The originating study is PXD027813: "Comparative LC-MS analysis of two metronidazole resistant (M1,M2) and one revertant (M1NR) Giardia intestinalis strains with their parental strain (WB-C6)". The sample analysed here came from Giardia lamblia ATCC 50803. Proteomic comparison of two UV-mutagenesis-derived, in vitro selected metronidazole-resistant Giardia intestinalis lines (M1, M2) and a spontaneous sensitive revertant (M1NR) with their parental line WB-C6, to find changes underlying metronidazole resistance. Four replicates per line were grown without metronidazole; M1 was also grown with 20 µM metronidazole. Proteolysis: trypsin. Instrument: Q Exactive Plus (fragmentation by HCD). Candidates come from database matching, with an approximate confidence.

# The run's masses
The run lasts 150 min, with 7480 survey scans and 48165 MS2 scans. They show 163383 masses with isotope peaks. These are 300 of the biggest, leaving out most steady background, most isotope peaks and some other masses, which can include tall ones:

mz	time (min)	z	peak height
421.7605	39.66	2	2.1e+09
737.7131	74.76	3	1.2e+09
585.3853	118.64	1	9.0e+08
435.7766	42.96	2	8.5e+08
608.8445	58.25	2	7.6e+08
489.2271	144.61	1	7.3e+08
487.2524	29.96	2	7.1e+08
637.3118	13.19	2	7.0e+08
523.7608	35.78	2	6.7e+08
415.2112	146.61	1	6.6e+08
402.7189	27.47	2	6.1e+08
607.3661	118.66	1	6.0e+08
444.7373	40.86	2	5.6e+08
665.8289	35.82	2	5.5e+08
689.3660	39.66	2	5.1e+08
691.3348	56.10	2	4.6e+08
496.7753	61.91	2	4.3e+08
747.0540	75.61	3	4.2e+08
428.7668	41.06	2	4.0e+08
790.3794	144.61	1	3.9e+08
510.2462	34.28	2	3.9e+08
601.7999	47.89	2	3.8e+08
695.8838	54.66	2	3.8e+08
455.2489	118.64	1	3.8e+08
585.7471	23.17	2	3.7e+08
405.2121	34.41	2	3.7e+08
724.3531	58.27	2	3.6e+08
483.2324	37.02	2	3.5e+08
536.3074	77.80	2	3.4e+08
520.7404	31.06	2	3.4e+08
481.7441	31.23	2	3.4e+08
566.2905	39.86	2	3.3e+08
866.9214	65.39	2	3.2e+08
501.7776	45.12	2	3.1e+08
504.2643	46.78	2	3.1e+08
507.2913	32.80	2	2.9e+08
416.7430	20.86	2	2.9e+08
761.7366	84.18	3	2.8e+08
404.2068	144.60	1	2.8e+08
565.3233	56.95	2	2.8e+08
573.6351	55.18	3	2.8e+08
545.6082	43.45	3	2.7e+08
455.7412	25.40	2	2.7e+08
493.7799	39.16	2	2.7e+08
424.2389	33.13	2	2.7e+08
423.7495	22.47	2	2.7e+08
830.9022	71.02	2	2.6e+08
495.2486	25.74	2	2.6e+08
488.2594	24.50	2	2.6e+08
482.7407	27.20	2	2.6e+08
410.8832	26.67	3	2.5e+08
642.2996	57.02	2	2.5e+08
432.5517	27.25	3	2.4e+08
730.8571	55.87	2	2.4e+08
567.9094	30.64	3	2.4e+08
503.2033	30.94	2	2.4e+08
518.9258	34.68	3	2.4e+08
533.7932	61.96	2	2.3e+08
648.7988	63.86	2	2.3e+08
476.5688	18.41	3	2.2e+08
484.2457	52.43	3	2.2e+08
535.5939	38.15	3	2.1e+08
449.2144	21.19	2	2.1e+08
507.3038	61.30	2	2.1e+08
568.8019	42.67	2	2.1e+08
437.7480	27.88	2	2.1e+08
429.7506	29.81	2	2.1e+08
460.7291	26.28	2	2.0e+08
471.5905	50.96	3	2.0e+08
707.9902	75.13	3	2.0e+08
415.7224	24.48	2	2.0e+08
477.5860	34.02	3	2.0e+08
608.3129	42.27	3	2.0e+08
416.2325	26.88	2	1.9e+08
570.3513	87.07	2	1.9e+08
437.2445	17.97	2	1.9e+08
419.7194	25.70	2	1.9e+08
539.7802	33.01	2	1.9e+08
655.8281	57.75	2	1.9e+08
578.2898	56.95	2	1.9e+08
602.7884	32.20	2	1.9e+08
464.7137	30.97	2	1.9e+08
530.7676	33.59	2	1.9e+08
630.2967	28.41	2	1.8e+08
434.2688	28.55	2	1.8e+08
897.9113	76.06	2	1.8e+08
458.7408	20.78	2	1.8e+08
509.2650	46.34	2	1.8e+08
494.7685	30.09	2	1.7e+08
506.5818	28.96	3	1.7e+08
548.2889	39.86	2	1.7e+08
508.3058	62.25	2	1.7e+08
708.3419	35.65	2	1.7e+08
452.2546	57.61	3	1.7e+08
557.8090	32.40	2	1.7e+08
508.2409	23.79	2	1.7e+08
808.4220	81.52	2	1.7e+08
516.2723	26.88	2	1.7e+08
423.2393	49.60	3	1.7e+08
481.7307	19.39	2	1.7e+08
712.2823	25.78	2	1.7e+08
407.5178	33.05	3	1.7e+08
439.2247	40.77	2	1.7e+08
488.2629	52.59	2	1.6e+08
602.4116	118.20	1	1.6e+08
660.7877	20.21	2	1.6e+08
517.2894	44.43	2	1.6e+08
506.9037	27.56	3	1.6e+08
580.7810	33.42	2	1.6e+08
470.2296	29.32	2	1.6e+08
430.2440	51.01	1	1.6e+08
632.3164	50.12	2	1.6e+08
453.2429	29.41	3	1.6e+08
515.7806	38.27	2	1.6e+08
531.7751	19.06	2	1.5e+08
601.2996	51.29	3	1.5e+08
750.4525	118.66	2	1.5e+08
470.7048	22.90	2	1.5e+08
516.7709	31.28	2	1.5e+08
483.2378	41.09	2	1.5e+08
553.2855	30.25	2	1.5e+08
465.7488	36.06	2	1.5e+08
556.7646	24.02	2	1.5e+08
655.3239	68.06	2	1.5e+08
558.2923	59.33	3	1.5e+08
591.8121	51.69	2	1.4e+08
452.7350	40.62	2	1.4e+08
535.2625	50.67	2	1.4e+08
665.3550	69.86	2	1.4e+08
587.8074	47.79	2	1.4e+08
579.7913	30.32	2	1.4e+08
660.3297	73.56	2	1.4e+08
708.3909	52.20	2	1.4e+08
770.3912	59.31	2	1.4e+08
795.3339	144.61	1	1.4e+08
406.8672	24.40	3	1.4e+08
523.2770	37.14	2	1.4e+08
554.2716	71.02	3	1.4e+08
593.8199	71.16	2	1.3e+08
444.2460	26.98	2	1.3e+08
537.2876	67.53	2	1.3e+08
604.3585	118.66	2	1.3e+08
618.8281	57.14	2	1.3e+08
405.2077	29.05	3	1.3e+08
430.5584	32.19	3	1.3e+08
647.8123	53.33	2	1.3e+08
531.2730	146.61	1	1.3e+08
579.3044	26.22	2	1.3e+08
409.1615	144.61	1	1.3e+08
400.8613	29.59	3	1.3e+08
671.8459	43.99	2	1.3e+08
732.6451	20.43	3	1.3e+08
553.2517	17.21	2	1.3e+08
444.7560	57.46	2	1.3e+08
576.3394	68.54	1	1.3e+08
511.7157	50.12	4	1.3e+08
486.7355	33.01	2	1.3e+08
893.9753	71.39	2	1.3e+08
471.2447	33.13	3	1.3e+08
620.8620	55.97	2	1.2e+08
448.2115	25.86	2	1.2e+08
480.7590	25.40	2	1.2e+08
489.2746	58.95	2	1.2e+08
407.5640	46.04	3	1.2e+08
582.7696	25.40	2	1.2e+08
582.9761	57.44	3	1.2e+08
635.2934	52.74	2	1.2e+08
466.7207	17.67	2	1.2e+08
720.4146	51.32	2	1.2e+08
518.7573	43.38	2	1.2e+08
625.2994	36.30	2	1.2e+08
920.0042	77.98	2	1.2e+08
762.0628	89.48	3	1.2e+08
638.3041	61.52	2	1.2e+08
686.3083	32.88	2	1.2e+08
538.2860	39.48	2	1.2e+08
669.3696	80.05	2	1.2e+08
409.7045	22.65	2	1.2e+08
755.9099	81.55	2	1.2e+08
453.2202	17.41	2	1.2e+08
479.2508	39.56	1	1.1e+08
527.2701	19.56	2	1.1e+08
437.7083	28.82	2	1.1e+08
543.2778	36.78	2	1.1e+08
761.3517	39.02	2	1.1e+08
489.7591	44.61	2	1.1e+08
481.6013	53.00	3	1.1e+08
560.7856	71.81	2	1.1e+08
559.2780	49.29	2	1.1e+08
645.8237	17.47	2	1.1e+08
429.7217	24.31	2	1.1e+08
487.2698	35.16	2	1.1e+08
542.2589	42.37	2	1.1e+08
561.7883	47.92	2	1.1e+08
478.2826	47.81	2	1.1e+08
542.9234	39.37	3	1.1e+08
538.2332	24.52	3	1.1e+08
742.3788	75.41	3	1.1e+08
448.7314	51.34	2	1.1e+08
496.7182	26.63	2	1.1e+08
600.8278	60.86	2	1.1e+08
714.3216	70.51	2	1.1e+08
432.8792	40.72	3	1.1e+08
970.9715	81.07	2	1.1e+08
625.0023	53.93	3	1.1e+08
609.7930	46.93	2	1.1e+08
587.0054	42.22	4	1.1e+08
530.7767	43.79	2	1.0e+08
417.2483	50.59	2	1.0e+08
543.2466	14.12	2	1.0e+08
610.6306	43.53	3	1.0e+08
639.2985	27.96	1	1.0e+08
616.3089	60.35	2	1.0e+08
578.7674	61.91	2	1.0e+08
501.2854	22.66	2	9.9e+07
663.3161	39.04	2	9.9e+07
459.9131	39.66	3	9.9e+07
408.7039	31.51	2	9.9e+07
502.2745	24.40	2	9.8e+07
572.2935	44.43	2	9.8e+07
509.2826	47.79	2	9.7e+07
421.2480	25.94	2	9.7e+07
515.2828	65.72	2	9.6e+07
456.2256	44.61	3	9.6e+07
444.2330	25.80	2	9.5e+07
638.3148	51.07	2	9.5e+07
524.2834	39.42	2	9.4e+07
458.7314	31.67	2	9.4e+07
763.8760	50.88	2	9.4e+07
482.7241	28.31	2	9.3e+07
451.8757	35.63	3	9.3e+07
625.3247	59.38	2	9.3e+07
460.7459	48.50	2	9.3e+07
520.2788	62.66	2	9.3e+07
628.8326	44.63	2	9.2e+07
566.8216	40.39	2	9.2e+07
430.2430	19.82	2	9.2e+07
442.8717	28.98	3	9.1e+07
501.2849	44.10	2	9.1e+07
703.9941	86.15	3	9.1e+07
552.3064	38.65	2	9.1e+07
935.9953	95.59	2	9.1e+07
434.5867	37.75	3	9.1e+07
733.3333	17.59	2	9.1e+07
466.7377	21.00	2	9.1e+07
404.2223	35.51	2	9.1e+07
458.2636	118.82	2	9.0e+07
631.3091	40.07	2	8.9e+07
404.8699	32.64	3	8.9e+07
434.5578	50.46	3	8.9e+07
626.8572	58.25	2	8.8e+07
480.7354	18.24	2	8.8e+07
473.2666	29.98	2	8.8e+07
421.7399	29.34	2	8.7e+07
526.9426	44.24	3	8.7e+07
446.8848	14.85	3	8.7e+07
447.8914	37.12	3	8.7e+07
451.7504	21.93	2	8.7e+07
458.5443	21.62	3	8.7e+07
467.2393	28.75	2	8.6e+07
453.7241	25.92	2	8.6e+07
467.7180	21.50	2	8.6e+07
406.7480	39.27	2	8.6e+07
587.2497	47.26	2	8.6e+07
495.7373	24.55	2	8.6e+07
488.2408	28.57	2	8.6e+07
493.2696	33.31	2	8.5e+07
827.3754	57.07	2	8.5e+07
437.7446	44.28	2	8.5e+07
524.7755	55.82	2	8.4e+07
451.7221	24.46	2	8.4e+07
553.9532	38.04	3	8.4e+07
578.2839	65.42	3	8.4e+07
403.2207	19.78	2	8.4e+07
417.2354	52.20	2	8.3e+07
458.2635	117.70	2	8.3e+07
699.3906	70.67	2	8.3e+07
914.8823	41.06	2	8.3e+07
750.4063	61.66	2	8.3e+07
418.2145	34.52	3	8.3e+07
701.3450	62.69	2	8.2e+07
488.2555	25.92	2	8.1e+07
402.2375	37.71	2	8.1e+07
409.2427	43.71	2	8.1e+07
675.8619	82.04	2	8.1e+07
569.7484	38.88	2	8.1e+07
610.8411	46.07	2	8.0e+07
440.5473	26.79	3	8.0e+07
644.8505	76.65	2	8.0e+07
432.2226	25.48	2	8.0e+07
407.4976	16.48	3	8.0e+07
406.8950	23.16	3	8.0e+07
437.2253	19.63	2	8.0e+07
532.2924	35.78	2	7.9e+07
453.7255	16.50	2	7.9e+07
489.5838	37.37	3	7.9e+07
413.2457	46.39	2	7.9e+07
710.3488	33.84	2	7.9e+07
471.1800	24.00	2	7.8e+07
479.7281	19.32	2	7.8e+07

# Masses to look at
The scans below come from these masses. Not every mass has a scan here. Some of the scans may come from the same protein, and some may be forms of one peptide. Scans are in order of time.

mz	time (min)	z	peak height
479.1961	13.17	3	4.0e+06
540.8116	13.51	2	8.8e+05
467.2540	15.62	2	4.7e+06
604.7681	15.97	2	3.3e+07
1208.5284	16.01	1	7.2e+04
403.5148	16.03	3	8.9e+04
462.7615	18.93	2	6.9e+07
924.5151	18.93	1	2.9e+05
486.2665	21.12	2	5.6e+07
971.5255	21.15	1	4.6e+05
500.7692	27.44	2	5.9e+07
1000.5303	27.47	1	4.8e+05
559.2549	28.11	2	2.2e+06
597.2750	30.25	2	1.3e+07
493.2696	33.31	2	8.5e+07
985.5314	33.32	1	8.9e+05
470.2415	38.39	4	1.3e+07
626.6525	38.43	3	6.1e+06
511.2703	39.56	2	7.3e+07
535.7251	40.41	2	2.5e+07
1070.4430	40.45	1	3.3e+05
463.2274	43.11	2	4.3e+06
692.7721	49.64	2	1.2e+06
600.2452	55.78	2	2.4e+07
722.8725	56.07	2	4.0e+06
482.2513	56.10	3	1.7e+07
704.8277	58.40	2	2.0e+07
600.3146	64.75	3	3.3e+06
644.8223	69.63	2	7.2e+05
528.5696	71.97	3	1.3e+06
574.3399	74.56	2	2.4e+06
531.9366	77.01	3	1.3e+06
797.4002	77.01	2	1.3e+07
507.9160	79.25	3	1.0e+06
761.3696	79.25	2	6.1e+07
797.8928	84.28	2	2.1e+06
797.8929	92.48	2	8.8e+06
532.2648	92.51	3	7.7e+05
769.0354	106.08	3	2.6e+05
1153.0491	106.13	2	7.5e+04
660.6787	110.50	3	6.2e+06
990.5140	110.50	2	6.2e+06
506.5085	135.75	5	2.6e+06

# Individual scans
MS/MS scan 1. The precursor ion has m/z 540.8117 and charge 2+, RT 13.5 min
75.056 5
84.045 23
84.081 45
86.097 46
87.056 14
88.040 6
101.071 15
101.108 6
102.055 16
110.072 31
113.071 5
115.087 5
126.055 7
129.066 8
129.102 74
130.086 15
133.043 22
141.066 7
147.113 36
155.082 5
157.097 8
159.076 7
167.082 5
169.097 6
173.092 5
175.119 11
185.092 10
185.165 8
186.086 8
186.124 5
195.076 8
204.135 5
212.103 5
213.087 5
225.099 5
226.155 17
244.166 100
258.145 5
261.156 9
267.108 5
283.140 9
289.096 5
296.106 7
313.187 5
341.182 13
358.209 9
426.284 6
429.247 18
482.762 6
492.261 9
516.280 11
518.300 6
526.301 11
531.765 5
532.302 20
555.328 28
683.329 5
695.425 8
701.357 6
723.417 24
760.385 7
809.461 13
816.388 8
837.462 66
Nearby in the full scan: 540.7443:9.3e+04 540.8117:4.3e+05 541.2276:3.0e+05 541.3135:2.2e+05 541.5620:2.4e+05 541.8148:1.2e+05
Best hit: RVAVEPANPK
Posterior probability: 99%
Protein: Elongation factor 2 (GL50803_0017570, A8BU59)
Ion assignments: 84.045: Imm-E-18, 84.081: Imm-K-17, 87.056: Imm-N, 101.108: Imm-K, 102.055: Imm-E, 129.102: y1-18, 130.086: y1-17, 147.113: y1, 226.155: y2-18, 244.166: y2, 283.140: int(PAN), 341.182: y3-17, 358.209: y3, 426.284: b4, 429.247: y4, 526.301: y5, 532.302: p-17(2+), 555.328: b5, 695.425: a7, 723.417: b7, 809.461: a8, 837.462: b8

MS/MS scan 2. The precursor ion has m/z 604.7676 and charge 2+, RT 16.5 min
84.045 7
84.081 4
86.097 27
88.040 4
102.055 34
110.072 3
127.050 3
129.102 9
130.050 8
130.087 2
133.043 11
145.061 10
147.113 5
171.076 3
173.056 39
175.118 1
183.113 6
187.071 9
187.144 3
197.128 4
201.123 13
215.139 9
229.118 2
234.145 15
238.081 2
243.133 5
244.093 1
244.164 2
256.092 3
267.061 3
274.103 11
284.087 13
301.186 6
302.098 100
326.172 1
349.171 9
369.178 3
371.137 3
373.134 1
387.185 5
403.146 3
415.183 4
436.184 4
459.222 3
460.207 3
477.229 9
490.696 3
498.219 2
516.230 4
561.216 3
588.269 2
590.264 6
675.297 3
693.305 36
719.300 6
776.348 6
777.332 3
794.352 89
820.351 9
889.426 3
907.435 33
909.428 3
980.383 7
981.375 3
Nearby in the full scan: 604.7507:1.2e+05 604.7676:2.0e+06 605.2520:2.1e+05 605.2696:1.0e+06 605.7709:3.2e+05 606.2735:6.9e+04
Best hit: DGEITSEQDSK
Posterior probability: 99%
Protein: Elongation factor 2 (GL50803_0017570, A8BU59)
Ion assignments: 84.045: Imm-E-18, 84.081: Imm-K-17, 86.097: Imm-L/I, 88.040: a1, 102.055: Imm-E, 129.102: y1-18, 130.087: y1-17, 145.061: a2, 147.113: y1, 173.056: b2, 187.071: int(GE), 187.144: int(IT-28), 197.128: int(IT-18), 215.139: int(IT), 234.145: y2, 243.133: int(EI), 244.093: int(QD), 274.103: a3, 284.087: b3-18, 302.098: b3, 349.171: y3, 373.134: int(EQD), 387.185: a4, 415.183: b4, 459.222: y4-18, 460.207: y4-17, 477.229: y4, 498.219: b5-18, 516.230: b5, 675.297: y6-18, 693.305: y6, 776.348: y7-18, 777.332: y7-17, 794.352: y7, 889.426: y8-18, 907.435: y8

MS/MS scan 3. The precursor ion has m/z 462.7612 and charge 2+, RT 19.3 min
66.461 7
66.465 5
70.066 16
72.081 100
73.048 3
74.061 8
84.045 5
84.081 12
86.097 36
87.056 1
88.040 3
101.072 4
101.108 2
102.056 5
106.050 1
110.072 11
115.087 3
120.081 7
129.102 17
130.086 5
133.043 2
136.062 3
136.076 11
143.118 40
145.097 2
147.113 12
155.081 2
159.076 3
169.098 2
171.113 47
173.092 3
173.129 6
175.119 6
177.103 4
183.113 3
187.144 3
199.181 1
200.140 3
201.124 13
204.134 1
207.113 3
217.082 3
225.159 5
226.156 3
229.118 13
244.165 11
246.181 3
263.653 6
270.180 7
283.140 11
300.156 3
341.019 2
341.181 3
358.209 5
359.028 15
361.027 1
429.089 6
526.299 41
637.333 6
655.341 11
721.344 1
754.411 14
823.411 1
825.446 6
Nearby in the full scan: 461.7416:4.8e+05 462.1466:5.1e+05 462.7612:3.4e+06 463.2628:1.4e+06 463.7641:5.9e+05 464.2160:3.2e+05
Relative to scan 1, the neutral mass is about 156.10 Da lighter. Shared peaks include scan 1's y1, y2, y3 and y5. Shifted by that mass: scan 1's b4 to 270.180 (b3 here).
Best hit: VAVEPANPK
Posterior probability: 99%
Protein: Elongation factor 2 (GL50803_0017570, A8BU59)
Ion assignments: 70.066: Imm-P, 72.081: Imm-V, 84.045: Imm-E-18, 84.081: Imm-K-17, 87.056: Imm-N, 101.108: Imm-K, 102.056: Imm-E, 129.102: y1-18, 130.086: y1-17, 143.118: a2, 147.113: y1, 169.098: int(PA), 171.113: b2, 201.124: int(VE-28), 226.156: y2-18, 229.118: int(VE), 244.165: y2, 263.653: y5(2+), 270.180: b3, 283.140: int(PAN), 300.156: int(AVE), 341.181: y3-17, 358.209: y3, 526.299: y5, 637.333: y6-18, 655.341: y6, 754.411: y7, 825.446: y8

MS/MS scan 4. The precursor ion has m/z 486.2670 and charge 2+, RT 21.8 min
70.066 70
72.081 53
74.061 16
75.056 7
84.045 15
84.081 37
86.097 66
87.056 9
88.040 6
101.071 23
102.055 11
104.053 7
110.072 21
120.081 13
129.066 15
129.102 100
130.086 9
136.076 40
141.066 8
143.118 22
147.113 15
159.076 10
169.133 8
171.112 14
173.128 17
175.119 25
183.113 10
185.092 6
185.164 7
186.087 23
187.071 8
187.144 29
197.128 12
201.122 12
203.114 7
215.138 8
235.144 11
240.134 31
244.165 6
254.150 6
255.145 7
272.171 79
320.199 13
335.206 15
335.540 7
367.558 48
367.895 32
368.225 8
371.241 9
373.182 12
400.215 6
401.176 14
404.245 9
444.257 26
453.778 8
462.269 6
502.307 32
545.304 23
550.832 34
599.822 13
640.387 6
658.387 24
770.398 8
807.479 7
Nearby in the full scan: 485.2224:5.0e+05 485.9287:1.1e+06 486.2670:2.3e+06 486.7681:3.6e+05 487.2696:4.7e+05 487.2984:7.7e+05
Best hit: GAGQLTPATR
Posterior probability: 99%
Protein: Elongation factor 2 (GL50803_0017570, A8BU59)
Ion assignments: 70.066: Imm-P, 74.061: Imm-T, 84.045: Imm-Q-17, 86.097: Imm-L/I, 101.071: a2, 129.066: b2, 175.119: y1, 186.087: b3, 444.257: y4, 545.304: y5, 658.387: y6

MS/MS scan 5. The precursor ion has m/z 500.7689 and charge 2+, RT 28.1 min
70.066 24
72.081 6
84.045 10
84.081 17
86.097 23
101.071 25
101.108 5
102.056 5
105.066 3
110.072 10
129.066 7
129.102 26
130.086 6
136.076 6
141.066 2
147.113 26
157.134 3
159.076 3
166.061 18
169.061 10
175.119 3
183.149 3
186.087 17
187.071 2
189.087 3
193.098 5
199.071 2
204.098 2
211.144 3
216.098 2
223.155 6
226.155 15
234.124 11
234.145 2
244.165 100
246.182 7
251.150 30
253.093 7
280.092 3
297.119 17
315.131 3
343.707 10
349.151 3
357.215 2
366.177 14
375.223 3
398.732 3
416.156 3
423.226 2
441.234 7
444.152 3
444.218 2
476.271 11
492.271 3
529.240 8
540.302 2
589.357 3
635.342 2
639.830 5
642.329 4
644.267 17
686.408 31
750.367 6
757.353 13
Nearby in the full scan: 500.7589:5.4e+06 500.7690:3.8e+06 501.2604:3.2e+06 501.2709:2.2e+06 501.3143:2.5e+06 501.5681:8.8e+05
Best hit: EGQPLTEVK
Posterior probability: 99%
Protein: Elongation factor 2 (GL50803_0017570, A8BU59)
Ion assignments: 70.066: Imm-P, 72.081: Imm-V, 84.045: Imm-E-18, 84.081: Imm-K-17, 86.097: Imm-L/I, 101.071: Imm-Q, 101.108: Imm-K, 102.056: a1, 129.102: y1-18, 130.086: y1-17, 147.113: y1, 159.076: a2, 169.061: b2-18, 187.071: b2, 246.182: y2, 297.119: b3-18, 315.131: b3, 343.707: y6(2+), 357.215: y3-18, 375.223: y3, 398.732: y7-18(2+), 441.234: int(PLTE), 476.271: y4, 540.302: int(PLTEV), 589.357: y5, 686.408: y6
Likely also present: IHDYIDPK (2+, m/z 500.76): 244.165: y2, 251.150: b2, 366.177: b3, 529.240: b4, 635.342: y5, 642.329: b5, 750.367: y6, 757.353: b6

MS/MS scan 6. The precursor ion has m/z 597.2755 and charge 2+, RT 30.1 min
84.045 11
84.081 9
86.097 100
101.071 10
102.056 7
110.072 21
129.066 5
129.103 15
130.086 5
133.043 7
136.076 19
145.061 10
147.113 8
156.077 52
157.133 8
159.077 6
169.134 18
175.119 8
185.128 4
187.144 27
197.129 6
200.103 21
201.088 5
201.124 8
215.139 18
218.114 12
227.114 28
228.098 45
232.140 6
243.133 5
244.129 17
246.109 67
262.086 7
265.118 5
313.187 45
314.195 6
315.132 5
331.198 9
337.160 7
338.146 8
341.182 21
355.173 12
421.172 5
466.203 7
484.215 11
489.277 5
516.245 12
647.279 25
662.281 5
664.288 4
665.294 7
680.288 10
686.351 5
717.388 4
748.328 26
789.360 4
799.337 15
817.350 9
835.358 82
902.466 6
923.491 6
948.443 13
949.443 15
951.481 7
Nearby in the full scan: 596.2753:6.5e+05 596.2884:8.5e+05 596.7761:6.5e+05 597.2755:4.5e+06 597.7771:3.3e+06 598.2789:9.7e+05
Best hit: SGTISTYEQAH
Posterior probability: 99%
Protein: Elongation factor 2 (GL50803_0017570, A8BU59)
Ion assignments: 84.045: Imm-E-18, 86.097: Imm-L/I, 101.071: Imm-Q, 102.056: Imm-E, 110.072: Imm-H, 136.076: Imm-Y, 145.061: b2, 156.077: y1, 159.077: int(GT), 187.144: int(TI-28), 197.129: int(TI-18), 200.103: int(QA), 201.124: int(IS), 215.139: int(TI), 218.114: a3, 227.114: y2, 228.098: b3-18, 246.109: b3, 265.118: int(TY), 337.160: y3-18, 338.146: y3-17, 341.182: b4-18, 355.173: y3, 421.172: int(YEQ), 466.203: y4-18, 484.215: y4, 516.245: y9-18(2+), 647.279: y5, 748.328: y6, 817.350: y7-18, 835.358: y7, 948.443: y8, 949.443: y8 iso1

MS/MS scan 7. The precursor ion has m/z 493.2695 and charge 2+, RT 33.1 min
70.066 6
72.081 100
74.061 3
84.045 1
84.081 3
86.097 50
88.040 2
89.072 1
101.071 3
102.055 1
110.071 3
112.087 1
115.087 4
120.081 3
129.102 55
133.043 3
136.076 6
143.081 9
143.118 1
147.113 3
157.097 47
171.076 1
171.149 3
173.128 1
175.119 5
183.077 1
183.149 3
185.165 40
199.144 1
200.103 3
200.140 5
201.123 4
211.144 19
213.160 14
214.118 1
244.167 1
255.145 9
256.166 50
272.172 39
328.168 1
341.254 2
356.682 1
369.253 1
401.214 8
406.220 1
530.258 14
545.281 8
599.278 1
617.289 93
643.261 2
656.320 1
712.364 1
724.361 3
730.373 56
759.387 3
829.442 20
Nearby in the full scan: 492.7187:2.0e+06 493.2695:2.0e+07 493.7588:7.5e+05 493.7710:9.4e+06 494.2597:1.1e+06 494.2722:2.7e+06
Best hit: GVVISEEPR
Posterior probability: 99%
Protein: Elongation factor 2 (GL50803_0017570, A8BU59)
Ion assignments: 70.066: Imm-P, 72.081: Imm-V, 84.045: Imm-E-18, 86.097: Imm-L/I, 102.055: Imm-E, 112.087: Imm-R-17, 129.102: a2, 157.097: b2, 171.149: int(VV-28), 173.128: int(IS-28), 175.119: y1, 185.165: int(VI-28), 199.144: int(VV), 201.123: int(IS), 213.160: int(VI), 255.145: y2-17, 256.166: b3, 272.172: y2, 341.254: a4, 356.682: y6-18(2+), 369.253: b4, 401.214: y3, 406.220: y7-18(2+), 530.258: y4, 599.278: y5-18, 617.289: y5, 712.364: y6-18, 730.373: y6, 829.442: y7

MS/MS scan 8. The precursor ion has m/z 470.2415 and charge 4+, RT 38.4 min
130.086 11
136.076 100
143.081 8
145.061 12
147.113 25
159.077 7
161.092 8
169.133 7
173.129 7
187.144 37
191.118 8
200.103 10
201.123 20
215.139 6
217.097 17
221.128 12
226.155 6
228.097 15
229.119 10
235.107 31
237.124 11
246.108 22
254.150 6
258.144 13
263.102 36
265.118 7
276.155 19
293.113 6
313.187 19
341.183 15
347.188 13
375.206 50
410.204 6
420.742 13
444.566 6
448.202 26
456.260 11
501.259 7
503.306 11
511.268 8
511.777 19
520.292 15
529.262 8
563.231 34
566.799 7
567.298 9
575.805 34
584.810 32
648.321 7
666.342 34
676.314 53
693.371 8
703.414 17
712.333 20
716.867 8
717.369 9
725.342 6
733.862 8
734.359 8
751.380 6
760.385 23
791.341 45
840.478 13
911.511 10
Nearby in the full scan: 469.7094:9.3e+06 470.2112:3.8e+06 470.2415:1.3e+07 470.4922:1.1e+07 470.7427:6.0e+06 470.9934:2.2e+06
Against scan 6, the neutral mass is about 684.40 Da heavier. Shared peaks include that scan's b2 and b3. Moved by the same mass: that scan's y1 to 840.478 (y7 here), y2 to 911.511 (y8 here).
Best hit: SGTISTYEQAHSIKPMK
Posterior probability: 99%
Protein: Elongation factor 2 (GL50803_0017570, A8BU59)
Ion assignments: 130.086: y1-17, 136.076: Imm-Y, 145.061: b2, 147.113: y1, 159.077: int(GT), 173.129: int(IS-28), 187.144: int(TI-28), 200.103: int(QA), 201.123: int(IS), 215.139: int(TI), 226.155: int(KP), 228.097: b3-18, 237.124: int(TY-28), 246.108: b3, 265.118: int(TY), 293.113: int(YE), 341.183: b4-18, 375.206: y3, 420.742: y7(2+), 444.566: y11(3+), 456.260: y8(2+), 503.306: y4, 511.777: y9-17(2+), 520.292: y9(2+), 529.262: b6-18, 575.805: y10-18(2+), 584.810: y10(2+), 666.342: y11(2+), 703.414: y6, 716.867: y12(2+), 717.369: y12(2+) iso1, 751.380: y13-18(2+), 760.385: y13(2+), 840.478: y7, 911.511: y8
Likely also present: FDIDGDEK (2+, m/z 469.71): 263.102: b2, 276.155: y2, 448.202: y4, 563.231: y5, 676.314: y6, 791.341: y7

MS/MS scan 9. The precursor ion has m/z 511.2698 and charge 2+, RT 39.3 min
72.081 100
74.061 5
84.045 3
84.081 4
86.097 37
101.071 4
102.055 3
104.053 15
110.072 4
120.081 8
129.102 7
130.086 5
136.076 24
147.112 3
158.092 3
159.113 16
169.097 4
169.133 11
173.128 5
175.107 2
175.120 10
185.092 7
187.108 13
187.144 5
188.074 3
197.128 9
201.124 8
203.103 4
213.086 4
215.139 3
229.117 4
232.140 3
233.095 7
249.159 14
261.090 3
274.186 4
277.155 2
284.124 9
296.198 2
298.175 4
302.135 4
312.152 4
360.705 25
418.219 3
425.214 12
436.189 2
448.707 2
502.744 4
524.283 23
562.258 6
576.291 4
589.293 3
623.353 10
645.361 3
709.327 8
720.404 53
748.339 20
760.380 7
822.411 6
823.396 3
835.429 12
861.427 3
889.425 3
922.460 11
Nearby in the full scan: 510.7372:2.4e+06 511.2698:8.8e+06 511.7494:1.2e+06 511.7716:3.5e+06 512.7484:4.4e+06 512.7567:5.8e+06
Best hit: VSDPVVSYR
Posterior probability: 99%
Protein: Elongation factor 2 (GL50803_0017570, A8BU59)
Ion assignments: 72.081: Imm-V, 136.076: Imm-Y, 158.092: y1-17, 159.113: a2, 169.097: b2-18, 169.133: int(PV-28), 175.120: y1, 185.092: int(DP-28), 187.108: b2, 197.128: int(PV), 213.086: int(DP), 284.124: b3-18, 296.198: int(PVV), 302.135: b3, 360.705: y6(2+), 418.219: y7(2+), 425.214: y3, 524.283: y4, 623.353: y5, 720.404: y6, 835.429: y7, 922.460: y8

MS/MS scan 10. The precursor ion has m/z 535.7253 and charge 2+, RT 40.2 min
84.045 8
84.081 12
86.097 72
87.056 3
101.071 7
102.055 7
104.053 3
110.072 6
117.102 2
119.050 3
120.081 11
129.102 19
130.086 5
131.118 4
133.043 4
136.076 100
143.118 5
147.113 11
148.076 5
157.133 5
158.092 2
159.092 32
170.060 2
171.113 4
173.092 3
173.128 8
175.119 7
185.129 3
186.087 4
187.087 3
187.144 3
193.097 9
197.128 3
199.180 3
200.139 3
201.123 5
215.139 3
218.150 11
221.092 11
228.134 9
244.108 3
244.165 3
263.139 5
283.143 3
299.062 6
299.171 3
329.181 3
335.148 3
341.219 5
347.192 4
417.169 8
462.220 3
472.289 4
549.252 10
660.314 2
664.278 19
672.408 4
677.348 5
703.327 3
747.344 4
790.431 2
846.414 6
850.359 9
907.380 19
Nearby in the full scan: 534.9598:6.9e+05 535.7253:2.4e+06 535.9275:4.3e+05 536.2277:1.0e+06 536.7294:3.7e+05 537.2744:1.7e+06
Best hit: YGWDSDEAK
Posterior probability: 99%
Protein: Elongation factor 2 (GL50803_0017570, A8BU59)
Ion assignments: 84.045: Imm-E-18, 84.081: Imm-K-17, 102.055: Imm-E, 129.102: y1-18, 130.086: y1-17, 136.076: Imm-Y, 147.113: y1, 159.092: Imm-W, 193.097: a2, 200.139: y2-18, 201.123: y2-17, 218.150: y2, 221.092: b2, 244.108: int(GW), 329.181: y3-18, 347.192: y3, 417.169: y7-17(2+), 462.220: y4, 549.252: y5, 664.278: y6, 850.359: y7, 907.380: y8

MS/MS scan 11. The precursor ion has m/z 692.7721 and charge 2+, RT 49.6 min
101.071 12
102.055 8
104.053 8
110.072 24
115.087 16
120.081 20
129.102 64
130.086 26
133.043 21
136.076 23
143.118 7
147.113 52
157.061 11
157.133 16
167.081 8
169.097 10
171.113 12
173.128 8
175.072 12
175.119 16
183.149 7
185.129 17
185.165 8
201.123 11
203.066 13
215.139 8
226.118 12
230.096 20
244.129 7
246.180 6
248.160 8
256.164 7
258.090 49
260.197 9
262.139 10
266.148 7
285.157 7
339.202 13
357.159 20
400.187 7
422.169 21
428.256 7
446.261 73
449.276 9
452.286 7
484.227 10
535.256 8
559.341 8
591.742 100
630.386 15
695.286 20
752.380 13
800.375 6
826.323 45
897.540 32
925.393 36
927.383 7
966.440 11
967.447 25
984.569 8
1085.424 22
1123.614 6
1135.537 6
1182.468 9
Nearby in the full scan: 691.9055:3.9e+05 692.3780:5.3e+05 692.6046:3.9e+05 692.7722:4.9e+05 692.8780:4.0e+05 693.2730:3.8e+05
Best hit: SDPC[+57.0215]VMC[+57.0215]IC[+57.0215]DK
Posterior probability: 99%
Protein: Elongation factor 2 (GL50803_0017570, A8BU59)
Ion assignments: 104.053: Imm-M, 129.102: y1-18, 130.086: y1-17, 133.043: Imm-C(cam), 147.113: y1, 175.072: a2, 203.066: b2, 244.129: y2-18, 262.139: y2, 357.159: int(PC[+57.0215]V), 422.169: y3, 535.256: y4, 591.742: y9(2+), 695.286: y5, 826.323: y6, 925.393: y7, 1085.424: y8, 1182.468: y9

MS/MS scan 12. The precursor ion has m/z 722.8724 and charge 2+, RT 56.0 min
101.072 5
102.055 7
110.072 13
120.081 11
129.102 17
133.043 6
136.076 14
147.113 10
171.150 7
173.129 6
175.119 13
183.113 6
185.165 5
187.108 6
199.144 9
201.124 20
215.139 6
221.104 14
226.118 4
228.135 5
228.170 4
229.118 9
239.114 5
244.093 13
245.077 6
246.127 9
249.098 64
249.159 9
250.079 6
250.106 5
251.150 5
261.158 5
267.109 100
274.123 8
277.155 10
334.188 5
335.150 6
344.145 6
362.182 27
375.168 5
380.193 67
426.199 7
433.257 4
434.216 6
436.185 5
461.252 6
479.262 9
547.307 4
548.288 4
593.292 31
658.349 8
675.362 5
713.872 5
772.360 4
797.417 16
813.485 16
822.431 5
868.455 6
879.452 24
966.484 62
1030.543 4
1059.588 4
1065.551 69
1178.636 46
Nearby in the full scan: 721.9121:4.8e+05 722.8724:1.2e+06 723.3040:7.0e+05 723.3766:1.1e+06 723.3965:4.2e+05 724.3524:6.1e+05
Best hit: EHIVSGFQIVC[+57.0215]R
Posterior probability: 99%
Protein: Elongation factor 2 (GL50803_0017570, A8BU59)
Ion assignments: 101.072: Imm-Q, 102.055: a1, 110.072: Imm-H, 120.081: Imm-F, 133.043: Imm-C(cam), 175.119: y1, 187.108: int(VS), 239.114: a2, 249.098: b2-18, 251.150: int(HI), 267.109: b2, 335.150: y2, 362.182: b3-18, 380.193: b3, 434.216: y3, 461.252: b4-18, 479.262: b4, 547.307: y4, 548.288: b5-18, 658.349: y11(2+), 675.362: y5, 713.872: p-18(2+), 822.431: y6, 879.452: y7, 966.484: y8, 1065.551: y9, 1178.636: y10

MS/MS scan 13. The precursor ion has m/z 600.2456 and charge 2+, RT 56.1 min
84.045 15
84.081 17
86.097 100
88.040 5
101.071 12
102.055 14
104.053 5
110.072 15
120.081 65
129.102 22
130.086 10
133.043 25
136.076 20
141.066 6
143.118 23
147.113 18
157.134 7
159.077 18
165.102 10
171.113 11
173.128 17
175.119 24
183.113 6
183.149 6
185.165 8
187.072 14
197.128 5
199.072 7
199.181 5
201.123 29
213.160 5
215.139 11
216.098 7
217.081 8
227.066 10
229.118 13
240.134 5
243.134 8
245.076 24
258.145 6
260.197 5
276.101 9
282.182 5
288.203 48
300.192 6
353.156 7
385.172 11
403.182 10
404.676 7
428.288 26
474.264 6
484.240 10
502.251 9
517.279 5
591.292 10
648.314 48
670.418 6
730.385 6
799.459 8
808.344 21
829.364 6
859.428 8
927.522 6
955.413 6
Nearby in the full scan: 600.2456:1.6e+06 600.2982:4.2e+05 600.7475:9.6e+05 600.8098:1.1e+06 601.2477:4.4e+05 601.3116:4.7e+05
Best hit: EDFC[+57.0215]GGMDIR
Posterior probability: 99%
Protein: Elongation factor 2 (GL50803_0017570, A8BU59)
Ion assignments: 84.045: Imm-E-18, 86.097: Imm-L/I, 88.040: Imm-D, 102.055: a1, 104.053: Imm-M, 120.081: Imm-F, 133.043: Imm-C(cam), 175.119: y1, 201.123: int(DI-28), 217.081: a2, 227.066: b2-18, 229.118: int(DI), 245.076: b2, 288.203: y2, 404.676: y7(2+), 591.292: y5, 648.314: y6, 808.344: y7, 955.413: y8

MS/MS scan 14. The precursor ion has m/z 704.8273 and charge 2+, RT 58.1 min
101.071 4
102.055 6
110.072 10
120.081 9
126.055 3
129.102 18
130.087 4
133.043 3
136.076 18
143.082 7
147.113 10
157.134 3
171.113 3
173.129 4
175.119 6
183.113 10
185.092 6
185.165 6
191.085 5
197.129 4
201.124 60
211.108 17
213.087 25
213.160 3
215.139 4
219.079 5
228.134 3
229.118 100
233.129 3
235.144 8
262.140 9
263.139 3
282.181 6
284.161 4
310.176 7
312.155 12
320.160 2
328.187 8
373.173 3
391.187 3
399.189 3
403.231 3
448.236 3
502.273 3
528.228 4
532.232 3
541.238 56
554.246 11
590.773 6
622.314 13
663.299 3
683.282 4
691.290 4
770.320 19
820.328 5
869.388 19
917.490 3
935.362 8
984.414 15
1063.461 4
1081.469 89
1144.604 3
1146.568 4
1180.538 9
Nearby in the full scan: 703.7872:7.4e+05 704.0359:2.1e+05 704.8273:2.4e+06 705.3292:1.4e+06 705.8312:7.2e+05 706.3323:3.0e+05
Best hit: EVVPDVSEYEDK
Posterior probability: 99%
Protein: Elongation factor 2 (GL50803_0017570, A8BU59)
Ion assignments: 102.055: a1, 129.102: y1-18, 130.087: y1-17, 136.076: Imm-Y, 147.113: y1, 185.092: int(PD-28), 197.129: int(VP), 201.124: a2, 211.108: b2-18, 213.087: int(PD), 229.118: b2, 262.140: y2, 310.176: b3-18, 312.155: int(VPD), 328.187: b3, 373.173: y3-18, 399.189: int(PDVS), 528.228: int(PDVSE), 532.232: y9-18(2+), 541.238: y9(2+), 554.246: y4, 590.773: y10(2+), 683.282: y5, 691.290: int(PDVSEY), 770.320: y6, 869.388: y7, 984.414: y8, 1063.461: y9-18, 1081.469: y9, 1180.538: y10

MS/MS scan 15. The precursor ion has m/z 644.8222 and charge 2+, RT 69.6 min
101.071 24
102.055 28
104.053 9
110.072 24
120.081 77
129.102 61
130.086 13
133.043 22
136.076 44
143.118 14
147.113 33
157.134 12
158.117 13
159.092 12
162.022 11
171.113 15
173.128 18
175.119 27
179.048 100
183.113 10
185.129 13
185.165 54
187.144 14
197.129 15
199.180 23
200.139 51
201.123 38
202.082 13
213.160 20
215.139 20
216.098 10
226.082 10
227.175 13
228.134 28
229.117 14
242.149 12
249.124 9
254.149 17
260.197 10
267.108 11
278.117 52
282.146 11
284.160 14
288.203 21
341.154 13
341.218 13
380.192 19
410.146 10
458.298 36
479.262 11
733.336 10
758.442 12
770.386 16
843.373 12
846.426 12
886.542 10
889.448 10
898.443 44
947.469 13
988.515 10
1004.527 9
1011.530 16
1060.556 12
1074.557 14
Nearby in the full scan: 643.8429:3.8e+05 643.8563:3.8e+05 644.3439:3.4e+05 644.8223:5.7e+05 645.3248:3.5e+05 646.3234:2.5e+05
Relative to scan 12, the neutral mass is about 156.10 Da lighter. Recurring here: that scan's b2, b3 and b4. Shifted by that mass: scan 12's y2 to 179.048 (y1 here), y3 to 278.117 (y2 here).
Best hit: EHIVSGFQIVC[+57.0215]
Posterior probability: 95%
Protein: Elongation factor 2 (GL50803_0017570, A8BU59)
Ion assignments: 101.071: Imm-Q, 102.055: a1, 110.072: Imm-H, 120.081: Imm-F, 133.043: Imm-C(cam), 179.048: y1, 267.108: b2, 278.117: y2, 341.218: int(QIV), 380.192: b3, 479.262: b4, 770.386: b7, 898.443: b8, 1004.527: y9-18, 1011.530: b9

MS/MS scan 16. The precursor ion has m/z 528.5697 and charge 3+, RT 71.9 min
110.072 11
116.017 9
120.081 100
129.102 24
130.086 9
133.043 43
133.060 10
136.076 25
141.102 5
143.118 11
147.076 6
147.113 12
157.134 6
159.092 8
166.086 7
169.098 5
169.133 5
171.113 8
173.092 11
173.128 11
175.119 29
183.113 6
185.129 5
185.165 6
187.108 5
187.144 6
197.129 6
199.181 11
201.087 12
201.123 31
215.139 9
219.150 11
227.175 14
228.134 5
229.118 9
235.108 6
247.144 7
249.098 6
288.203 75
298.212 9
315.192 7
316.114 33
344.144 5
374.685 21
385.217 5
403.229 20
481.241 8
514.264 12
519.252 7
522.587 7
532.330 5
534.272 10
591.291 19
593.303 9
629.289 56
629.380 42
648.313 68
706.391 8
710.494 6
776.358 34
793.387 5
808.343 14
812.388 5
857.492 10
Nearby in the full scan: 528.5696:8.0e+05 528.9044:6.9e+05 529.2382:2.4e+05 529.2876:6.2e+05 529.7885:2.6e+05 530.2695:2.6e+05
Compared with scan 13, the neutral mass is about 384.21 Da heavier. Shared peaks include scan 13's y1, y2, y5, y6 and y7. Moved by the same mass: that scan's b2 to 629.289 (b5 here).
Best hit: DLREDFC[+57.0215]GGMDIR
Posterior probability: 99%
Protein: Elongation factor 2 (GL50803_0017570, A8BU59)
Ion assignments: 120.081: Imm-F, 133.043: Imm-C(cam), 175.119: y1, 201.123: a2, 229.118: b2, 288.203: y2, 385.217: b3, 403.229: y3, 514.264: b4, 534.272: y4, 591.291: y5, 629.289: b5, 648.313: y6, 776.358: b6, 808.343: y7

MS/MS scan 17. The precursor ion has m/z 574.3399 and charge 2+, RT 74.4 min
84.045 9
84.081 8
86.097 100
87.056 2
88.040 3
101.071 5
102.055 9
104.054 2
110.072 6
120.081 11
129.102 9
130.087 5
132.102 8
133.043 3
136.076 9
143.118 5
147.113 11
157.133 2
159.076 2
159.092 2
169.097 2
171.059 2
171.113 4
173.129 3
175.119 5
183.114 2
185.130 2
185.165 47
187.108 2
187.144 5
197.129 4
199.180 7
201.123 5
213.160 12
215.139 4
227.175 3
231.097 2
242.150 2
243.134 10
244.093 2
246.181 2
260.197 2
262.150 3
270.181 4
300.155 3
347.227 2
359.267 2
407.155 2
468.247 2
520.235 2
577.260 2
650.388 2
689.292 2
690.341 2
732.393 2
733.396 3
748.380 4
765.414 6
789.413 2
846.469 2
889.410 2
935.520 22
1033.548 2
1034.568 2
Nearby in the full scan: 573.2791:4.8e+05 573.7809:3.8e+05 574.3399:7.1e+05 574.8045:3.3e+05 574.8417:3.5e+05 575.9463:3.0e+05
Best hit: LVGIDQYLVK
Posterior probability: 99%
Protein: Elongation factor 2 (GL50803_0017570, A8BU59)
Ion assignments: 84.045: Imm-Q-17, 84.081: Imm-K-17, 86.097: Imm-L/I, 88.040: Imm-D, 101.071: Imm-Q, 129.102: y1-18, 130.087: y1-17, 136.076: Imm-Y, 143.118: int(GI-28), 147.113: y1, 171.113: int(GI), 185.165: a2, 213.160: b2, 244.093: int(DQ), 246.181: y2, 270.181: b3, 359.267: y3, 407.155: int(DQY), 650.388: y5, 748.380: y6-17, 765.414: y6, 789.413: b7, 935.520: y8

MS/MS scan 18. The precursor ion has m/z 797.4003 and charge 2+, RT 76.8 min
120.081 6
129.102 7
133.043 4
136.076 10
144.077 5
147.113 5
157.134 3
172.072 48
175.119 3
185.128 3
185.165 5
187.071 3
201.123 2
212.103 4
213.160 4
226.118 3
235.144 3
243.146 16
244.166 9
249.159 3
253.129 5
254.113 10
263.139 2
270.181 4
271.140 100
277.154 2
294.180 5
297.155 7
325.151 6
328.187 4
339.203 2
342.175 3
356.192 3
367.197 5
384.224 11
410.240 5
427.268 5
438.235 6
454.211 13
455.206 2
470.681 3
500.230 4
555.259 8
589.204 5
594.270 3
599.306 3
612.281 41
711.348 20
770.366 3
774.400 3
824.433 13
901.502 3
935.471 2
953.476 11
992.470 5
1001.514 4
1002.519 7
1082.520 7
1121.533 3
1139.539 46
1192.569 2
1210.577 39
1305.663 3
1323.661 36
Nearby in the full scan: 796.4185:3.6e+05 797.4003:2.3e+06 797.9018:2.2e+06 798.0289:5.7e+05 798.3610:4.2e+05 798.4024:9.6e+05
Best hit: NGVLAGEELVGTC[+57.0215]FK
Posterior probability: 99%
Protein: Elongation factor 2 (GL50803_0017570, A8BU59)
Ion assignments: 120.081: Imm-F, 129.102: y1-18, 133.043: Imm-C(cam), 144.077: a2, 147.113: y1, 157.134: int(LA-28), 172.072: b2, 185.128: int(LA), 185.165: int(VL-28), 187.071: int(GE), 213.160: int(VL), 243.146: a3, 253.129: b3-18, 254.113: b3-17, 270.181: int(GVL), 271.140: b3, 277.154: y2-17, 294.180: y2, 367.197: b4-17, 384.224: b4, 438.235: b5-17, 454.211: y3, 555.259: y4, 594.270: y5-18, 612.281: y5, 711.348: y6, 770.366: b8, 824.433: y7, 935.471: y8-18, 953.476: y8, 1082.520: y9, 1121.533: y10-18, 1139.539: y10, 1192.569: y11-18, 1210.577: y11, 1323.661: y12

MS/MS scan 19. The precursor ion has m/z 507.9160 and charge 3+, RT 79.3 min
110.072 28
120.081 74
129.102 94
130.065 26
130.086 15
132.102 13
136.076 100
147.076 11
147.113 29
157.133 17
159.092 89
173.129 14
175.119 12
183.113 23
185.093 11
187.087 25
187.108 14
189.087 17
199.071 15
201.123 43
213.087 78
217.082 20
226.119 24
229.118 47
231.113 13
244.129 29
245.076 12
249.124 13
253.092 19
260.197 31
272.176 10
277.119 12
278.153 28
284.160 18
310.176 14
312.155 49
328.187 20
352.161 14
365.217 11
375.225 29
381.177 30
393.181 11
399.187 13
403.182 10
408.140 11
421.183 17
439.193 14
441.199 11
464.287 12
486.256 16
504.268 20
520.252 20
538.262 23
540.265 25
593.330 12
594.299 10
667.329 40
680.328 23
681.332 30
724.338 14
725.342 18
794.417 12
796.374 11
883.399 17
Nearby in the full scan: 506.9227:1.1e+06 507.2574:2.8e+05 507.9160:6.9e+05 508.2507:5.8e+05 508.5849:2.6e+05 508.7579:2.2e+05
Compared with scan 14, this peptide measures about 113.09 Da heavier. Recurring here: scan 14's b2 and b3. Moved by the same mass: that scan's y1 to 260.197 (y2 here), y2 to 375.225 (y3 here), y4 to 667.329 (y5 here), y5 to 796.374 (y6 here), y6 to 883.399 (y7 here).
Best hit: EVVPDVSEYEDKL
Posterior probability: 99%
Protein: Elongation factor 2 (GL50803_0017570, A8BU59)
Ion assignments: 132.102: y1, 136.076: Imm-Y, 201.123: a2, 229.118: b2, 260.197: y2, 310.176: b3-18, 312.155: int(VPD), 328.187: b3, 375.225: y3, 399.187: int(PDVS), 408.140: int(YED), 486.256: y4-18, 504.268: y4, 540.265: b5, 667.329: y5, 796.374: y6, 883.399: y7

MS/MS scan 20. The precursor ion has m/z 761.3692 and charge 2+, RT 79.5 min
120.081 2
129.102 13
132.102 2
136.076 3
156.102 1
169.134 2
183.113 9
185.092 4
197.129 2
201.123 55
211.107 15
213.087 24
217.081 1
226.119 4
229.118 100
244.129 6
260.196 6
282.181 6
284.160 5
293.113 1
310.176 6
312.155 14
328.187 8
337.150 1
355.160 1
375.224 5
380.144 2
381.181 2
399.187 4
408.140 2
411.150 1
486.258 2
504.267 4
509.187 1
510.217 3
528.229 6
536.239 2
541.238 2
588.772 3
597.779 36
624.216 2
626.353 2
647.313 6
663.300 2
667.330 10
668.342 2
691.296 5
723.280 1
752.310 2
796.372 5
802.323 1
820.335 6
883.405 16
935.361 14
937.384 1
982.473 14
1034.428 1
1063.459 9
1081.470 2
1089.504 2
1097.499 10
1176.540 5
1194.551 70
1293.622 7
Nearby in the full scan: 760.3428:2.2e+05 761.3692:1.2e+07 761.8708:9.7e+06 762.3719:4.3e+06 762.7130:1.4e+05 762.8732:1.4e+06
Same neutral mass as scan 19, at another charge and at about the same time. Shared peaks include that scan's b3, y1, y2, y3, y4, y5, y6 and y7.
Best hit: EVVPDVSEYEDKL
Posterior probability: 99%
Protein: Elongation factor 2 (GL50803_0017570, A8BU59)
Ion assignments: 132.102: y1, 136.076: Imm-Y, 169.134: int(VP-28), 185.092: int(PD-28), 197.129: int(VP), 201.123: a2, 211.107: b2-18, 213.087: int(PD), 217.081: int(SE), 229.118: b2, 244.129: int(DK), 260.196: y2, 293.113: int(EY), 310.176: b3-18, 312.155: int(VPD), 328.187: b3, 375.224: y3, 380.144: int(SEY), 399.187: int(PDVS), 408.140: int(YED), 486.258: y4-18, 504.267: y4, 509.187: int(SEYE), 528.229: int(PDVSE), 536.239: int(YEDK), 588.772: y10-18(2+), 597.779: y10(2+), 647.313: y11(2+), 667.330: y5, 691.296: int(PDVSEY), 796.372: y6, 883.405: y7, 982.473: y8, 1097.499: y9, 1176.540: y10-18, 1194.551: y10, 1293.622: y11

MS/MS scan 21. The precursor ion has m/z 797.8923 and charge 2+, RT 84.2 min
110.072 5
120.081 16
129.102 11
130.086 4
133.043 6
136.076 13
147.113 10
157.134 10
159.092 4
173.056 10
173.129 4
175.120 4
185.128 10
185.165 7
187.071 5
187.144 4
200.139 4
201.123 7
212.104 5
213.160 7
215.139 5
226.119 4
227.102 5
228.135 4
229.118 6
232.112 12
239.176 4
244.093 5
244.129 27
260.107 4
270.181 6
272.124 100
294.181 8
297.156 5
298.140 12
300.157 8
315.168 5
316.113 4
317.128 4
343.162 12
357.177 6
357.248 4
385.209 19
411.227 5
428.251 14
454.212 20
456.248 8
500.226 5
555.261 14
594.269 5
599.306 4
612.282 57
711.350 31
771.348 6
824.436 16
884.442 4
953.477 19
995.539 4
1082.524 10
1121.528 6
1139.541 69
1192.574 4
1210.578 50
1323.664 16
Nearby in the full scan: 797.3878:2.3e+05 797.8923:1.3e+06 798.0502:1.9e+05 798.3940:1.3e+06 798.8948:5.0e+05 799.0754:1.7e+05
Compared with scan 18, the neutral mass is about 0.98 Da heavier. Shared peaks include that scan's y5, y6, y7, y8, y9, y10, y11 and y12. Shifted by that mass: scan 18's b2 to 173.056, b3 to 272.124, b4 to 385.209, b8 to 771.348.
Best hit: N[+0.9840]GVLAGEELVGTC[+57.0215]FK
Posterior probability: 98%
Protein: Elongation factor 2 (GL50803_0017570, A8BU59)
Ion assignments: 120.081: Imm-F, 129.102: y1-18, 130.086: y1-17, 133.043: Imm-C(cam), 147.113: y1, 157.134: int(LA-28), 173.056: b2, 185.128: int(LA), 185.165: int(VL-28), 187.071: int(GE), 213.160: int(VL), 244.129: a3, 270.181: int(GVL), 272.124: b3, 294.181: y2, 316.113: int(GEE), 385.209: b4, 428.251: a5, 454.212: y3, 456.248: b5, 555.261: y4, 594.269: y5-18, 612.282: y5, 711.350: y6, 771.348: b8, 824.436: y7, 884.442: b9, 953.477: y8, 1082.524: y9, 1121.528: y10-18, 1139.541: y10, 1192.574: y11-18, 1210.578: y11, 1323.664: y12

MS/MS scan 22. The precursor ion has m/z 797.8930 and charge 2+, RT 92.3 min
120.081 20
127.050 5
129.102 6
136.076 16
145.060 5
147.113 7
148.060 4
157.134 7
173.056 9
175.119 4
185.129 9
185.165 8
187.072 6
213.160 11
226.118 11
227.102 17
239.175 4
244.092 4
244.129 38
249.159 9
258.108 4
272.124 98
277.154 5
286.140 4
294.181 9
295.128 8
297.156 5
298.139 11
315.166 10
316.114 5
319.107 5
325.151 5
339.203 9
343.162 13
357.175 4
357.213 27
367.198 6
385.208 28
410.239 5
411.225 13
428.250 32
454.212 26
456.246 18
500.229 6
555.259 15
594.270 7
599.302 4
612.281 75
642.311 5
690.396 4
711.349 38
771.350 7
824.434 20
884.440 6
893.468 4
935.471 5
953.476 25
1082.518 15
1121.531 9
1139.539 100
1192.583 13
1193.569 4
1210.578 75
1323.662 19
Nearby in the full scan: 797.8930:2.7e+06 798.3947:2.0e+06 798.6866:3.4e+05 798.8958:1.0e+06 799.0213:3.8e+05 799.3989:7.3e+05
Same precursor as scan 21, but 8 min later. Recurring here: scan 21's y5, y6, y7, y8, y9, y10, y11 and y12.
Best hit: N[+0.9840]GVLAGEELVGTC[+57.0215]FK
Posterior probability: 98%
Protein: Elongation factor 2 (GL50803_0017570, A8BU59)
Ion assignments: 120.081: Imm-F, 129.102: y1-18, 145.060: a2, 147.113: y1, 157.134: int(LA-28), 173.056: b2, 185.129: int(LA), 185.165: int(VL-28), 187.072: int(GE), 213.160: int(VL), 244.129: a3, 258.108: int(AGE), 272.124: b3, 277.154: y2-17, 294.181: y2, 316.114: int(GEE), 319.107: int(GTC[+57.0215]), 357.213: a4, 367.198: b4-18, 385.208: b4, 428.250: a5, 454.212: y3, 456.246: b5, 555.259: y4, 594.270: y5-18, 612.281: y5, 642.311: b7, 711.349: y6, 771.350: b8, 824.434: y7, 884.440: b9, 935.471: y8-18, 953.476: y8, 1082.518: y9, 1121.531: y10-18, 1139.539: y10, 1210.578: y11, 1323.662: y12

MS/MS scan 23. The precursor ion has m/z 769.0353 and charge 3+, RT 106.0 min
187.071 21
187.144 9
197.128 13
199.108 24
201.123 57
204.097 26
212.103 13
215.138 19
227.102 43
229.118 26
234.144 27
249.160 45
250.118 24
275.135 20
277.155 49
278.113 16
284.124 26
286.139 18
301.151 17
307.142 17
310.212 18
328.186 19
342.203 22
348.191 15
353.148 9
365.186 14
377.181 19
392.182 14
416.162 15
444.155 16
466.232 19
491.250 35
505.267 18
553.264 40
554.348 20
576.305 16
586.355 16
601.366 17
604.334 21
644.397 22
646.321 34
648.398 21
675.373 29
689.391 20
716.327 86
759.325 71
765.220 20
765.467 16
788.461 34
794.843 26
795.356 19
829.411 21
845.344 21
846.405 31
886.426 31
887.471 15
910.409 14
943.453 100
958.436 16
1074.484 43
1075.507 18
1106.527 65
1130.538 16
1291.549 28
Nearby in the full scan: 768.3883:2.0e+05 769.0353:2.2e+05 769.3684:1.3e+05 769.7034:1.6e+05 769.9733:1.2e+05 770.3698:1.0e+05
Best hit: YLVDILAPEGC[+57.0215]MGGIYSTMSK
Posterior probability: 99%
Protein: Elongation factor 2 (GL50803_0017570, A8BU59)
Ion assignments: 187.071: int(EG), 199.108: int(PE-28), 201.123: int(DI-28), 227.102: int(PE), 229.118: int(DI), 234.144: y2, 249.160: a2, 277.155: b2, 284.124: int(PEG), 328.186: int(LVD), 342.203: int(DIL), 365.186: y3, 444.155: int(PEGC[+57.0215]), 466.232: y4, 491.250: b4, 553.264: y5, 604.334: b5, 716.327: y6, 759.325: y14(2+), 788.461: b7, 794.843: y15(2+), 829.411: y7, 886.426: y8, 943.453: y9, 1074.484: y10, 1291.549: y12

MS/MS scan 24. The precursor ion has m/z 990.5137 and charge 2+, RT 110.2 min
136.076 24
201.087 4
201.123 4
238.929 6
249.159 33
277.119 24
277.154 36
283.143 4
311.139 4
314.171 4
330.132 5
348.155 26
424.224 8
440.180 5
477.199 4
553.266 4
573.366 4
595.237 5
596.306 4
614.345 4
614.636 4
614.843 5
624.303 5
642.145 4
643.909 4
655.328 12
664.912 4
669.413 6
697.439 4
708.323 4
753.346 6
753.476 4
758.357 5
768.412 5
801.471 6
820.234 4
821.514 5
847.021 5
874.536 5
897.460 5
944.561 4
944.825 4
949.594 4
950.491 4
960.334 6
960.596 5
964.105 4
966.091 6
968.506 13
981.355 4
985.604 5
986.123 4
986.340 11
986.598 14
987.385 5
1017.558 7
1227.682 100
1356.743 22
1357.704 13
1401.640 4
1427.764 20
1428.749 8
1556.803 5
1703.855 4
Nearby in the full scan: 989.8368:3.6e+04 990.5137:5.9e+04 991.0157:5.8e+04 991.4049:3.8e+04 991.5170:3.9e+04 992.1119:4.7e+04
Best hit: LYFEAEPISEEVIEAIK
Posterior probability: 99%
Protein: Elongation factor 2 (GL50803_0017570, A8BU59)
Ion assignments: 136.076: Imm-Y, 201.087: int(EA), 201.123: int(IS), 249.159: a2, 277.119: int(FE), 277.154: b2, 283.143: int(YF-28), 311.139: int(YF), 314.171: int(IEA), 330.132: int(EAE), 348.155: int(FEA), 424.224: b3, 440.180: int(YFE), 477.199: int(FEAE), 553.266: b4, 573.366: y5, 596.306: a5, 614.345: y11(2+), 614.843: y11(2+) iso1, 624.303: b5, 655.328: int(PISEEV), 753.346: b6, 801.471: y7, 1017.558: y9, 1227.682: y11, 1356.743: y12, 1427.764: y13, 1556.803: y14, 1703.855: y15

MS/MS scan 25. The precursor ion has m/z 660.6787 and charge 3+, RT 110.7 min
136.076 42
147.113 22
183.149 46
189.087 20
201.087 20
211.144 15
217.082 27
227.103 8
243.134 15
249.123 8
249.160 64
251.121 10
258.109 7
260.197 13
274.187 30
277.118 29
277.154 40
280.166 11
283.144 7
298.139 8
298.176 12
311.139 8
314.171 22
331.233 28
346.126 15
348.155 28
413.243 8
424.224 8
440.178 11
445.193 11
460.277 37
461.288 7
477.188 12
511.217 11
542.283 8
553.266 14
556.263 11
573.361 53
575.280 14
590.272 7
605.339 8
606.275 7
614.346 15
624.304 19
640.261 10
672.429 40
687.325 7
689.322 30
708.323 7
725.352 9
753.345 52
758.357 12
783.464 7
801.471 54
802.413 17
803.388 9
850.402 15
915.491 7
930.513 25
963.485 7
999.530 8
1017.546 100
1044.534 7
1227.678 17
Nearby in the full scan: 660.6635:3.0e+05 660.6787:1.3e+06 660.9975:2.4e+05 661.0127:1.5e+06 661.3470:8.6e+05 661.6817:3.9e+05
Same neutral mass as scan 24, at another charge and at about the same time. The peaks in common include scan 24's b4, b5, b6, y5, y7, y9, y11 and y11(2+).
Best hit: LYFEAEPISEEVIEAIK
Posterior probability: 99%
Protein: Elongation factor 2 (GL50803_0017570, A8BU59)
Ion assignments: 136.076: Imm-Y, 147.113: y1, 183.149: int(PI-28), 189.087: int(SE-28), 201.087: int(EA), 211.144: int(PI), 217.082: int(SE), 227.103: int(EP), 243.134: int(IE), 249.123: int(FE-28), 249.160: a2, 260.197: y2, 277.118: int(FE), 277.154: b2, 280.166: int(PIS-18), 283.144: int(YF-28), 298.139: int(AEP), 298.176: int(PIS), 311.139: int(YF), 314.171: int(IEA), 331.233: y3, 346.126: int(SEE), 348.155: int(FEA), 413.243: int(VIEA), 424.224: b3, 445.193: int(SEEV), 460.277: y4, 511.217: int(YFEA), 553.266: b4, 556.263: int(PISEE), 573.361: y5, 605.339: y11-18(2+), 614.346: y11(2+), 624.304: b5, 672.429: y6, 725.352: a6, 753.345: b6, 783.464: y7-18, 801.471: y7, 850.402: b7, 930.513: y8, 963.485: b8, 999.530: y9-18, 1017.546: y9, 1227.678: y11

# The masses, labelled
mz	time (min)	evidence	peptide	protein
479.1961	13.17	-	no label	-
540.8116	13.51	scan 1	RVAVEPANPK	Elongation factor 2 (A8BU59)
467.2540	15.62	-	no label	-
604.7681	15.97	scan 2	DGEITSEQDSK	Elongation factor 2 (A8BU59)
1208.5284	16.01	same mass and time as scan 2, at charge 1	DGEITSEQDSK	Elongation factor 2 (A8BU59)
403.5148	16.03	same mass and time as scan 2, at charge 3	DGEITSEQDSK	Elongation factor 2 (A8BU59)
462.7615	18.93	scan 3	VAVEPANPK	Elongation factor 2 (A8BU59)
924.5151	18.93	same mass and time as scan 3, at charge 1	VAVEPANPK	Elongation factor 2 (A8BU59)
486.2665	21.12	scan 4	GAGQLTPATR	Elongation factor 2 (A8BU59)
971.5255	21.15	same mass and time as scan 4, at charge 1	GAGQLTPATR	Elongation factor 2 (A8BU59)
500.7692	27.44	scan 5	EGQPLTEVK	Elongation factor 2 (A8BU59)
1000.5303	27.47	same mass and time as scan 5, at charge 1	EGQPLTEVK	Elongation factor 2 (A8BU59)
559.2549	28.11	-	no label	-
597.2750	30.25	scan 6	SGTISTYEQAH	Elongation factor 2 (A8BU59)
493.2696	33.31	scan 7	GVVISEEPR	Elongation factor 2 (A8BU59)
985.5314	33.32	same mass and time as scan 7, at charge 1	GVVISEEPR	Elongation factor 2 (A8BU59)
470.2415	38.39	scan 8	SGTISTYEQAHSIKPMK	Elongation factor 2 (A8BU59)
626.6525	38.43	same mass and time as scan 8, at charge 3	SGTISTYEQAHSIKPMK	Elongation factor 2 (A8BU59)
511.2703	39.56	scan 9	VSDPVVSYR	Elongation factor 2 (A8BU59)
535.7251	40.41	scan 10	YGWDSDEAK	Elongation factor 2 (A8BU59)
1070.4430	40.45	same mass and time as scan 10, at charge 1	YGWDSDEAK	Elongation factor 2 (A8BU59)
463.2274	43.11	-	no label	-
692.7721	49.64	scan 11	SDPC[+57.0215]VMC[+57.0215]IC[+57.0215]DK	Elongation factor 2 (A8BU59)
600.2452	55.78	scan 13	EDFC[+57.0215]GGMDIR	Elongation factor 2 (A8BU59)
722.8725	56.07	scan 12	EHIVSGFQIVC[+57.0215]R	Elongation factor 2 (A8BU59)
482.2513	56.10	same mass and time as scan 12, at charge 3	EHIVSGFQIVC[+57.0215]R	Elongation factor 2 (A8BU59)
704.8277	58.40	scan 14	EVVPDVSEYEDK	Elongation factor 2 (A8BU59)
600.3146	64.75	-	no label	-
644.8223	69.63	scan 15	EHIVSGFQIVC[+57.0215]	Elongation factor 2 (A8BU59)
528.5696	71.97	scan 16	DLREDFC[+57.0215]GGMDIR	Elongation factor 2 (A8BU59)
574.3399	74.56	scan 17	LVGIDQYLVK	Elongation factor 2 (A8BU59)
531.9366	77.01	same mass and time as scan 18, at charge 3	NGVLAGEELVGTC[+57.0215]FK	Elongation factor 2 (A8BU59)
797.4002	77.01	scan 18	NGVLAGEELVGTC[+57.0215]FK	Elongation factor 2 (A8BU59)
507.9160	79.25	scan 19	EVVPDVSEYEDKL	Elongation factor 2 (A8BU59)
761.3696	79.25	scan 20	EVVPDVSEYEDKL	Elongation factor 2 (A8BU59)
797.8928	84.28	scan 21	N[+0.9840]GVLAGEELVGTC[+57.0215]FK	Elongation factor 2 (A8BU59)
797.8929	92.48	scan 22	N[+0.9840]GVLAGEELVGTC[+57.0215]FK	Elongation factor 2 (A8BU59)
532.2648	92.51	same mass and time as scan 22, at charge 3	N[+0.9840]GVLAGEELVGTC[+57.0215]FK	Elongation factor 2 (A8BU59)
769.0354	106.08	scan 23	YLVDILAPEGC[+57.0215]MGGIYSTMSK	Elongation factor 2 (A8BU59)
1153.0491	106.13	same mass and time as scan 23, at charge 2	YLVDILAPEGC[+57.0215]MGGIYSTMSK	Elongation factor 2 (A8BU59)
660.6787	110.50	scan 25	LYFEAEPISEEVIEAIK	Elongation factor 2 (A8BU59)
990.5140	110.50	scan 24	LYFEAEPISEEVIEAIK	Elongation factor 2 (A8BU59)
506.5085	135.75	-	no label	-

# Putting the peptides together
- Scans 1, 2, 3, 4, 5, 6, 7, 8, 9, 10, 11, 12, 13, 14, 15, 16, 17, 18, 19, 20, 21, 22, 23, 24 and 25: 21 peptides of Elongation factor 2 (GL50803_0017570, A8BU59). These scans cover residues 506-532, 540-549, 564-574, 595-616, 638-665, 675-683, 717-743, 757-766, 785-805, 808-825 and 886-898 of its 898 residues.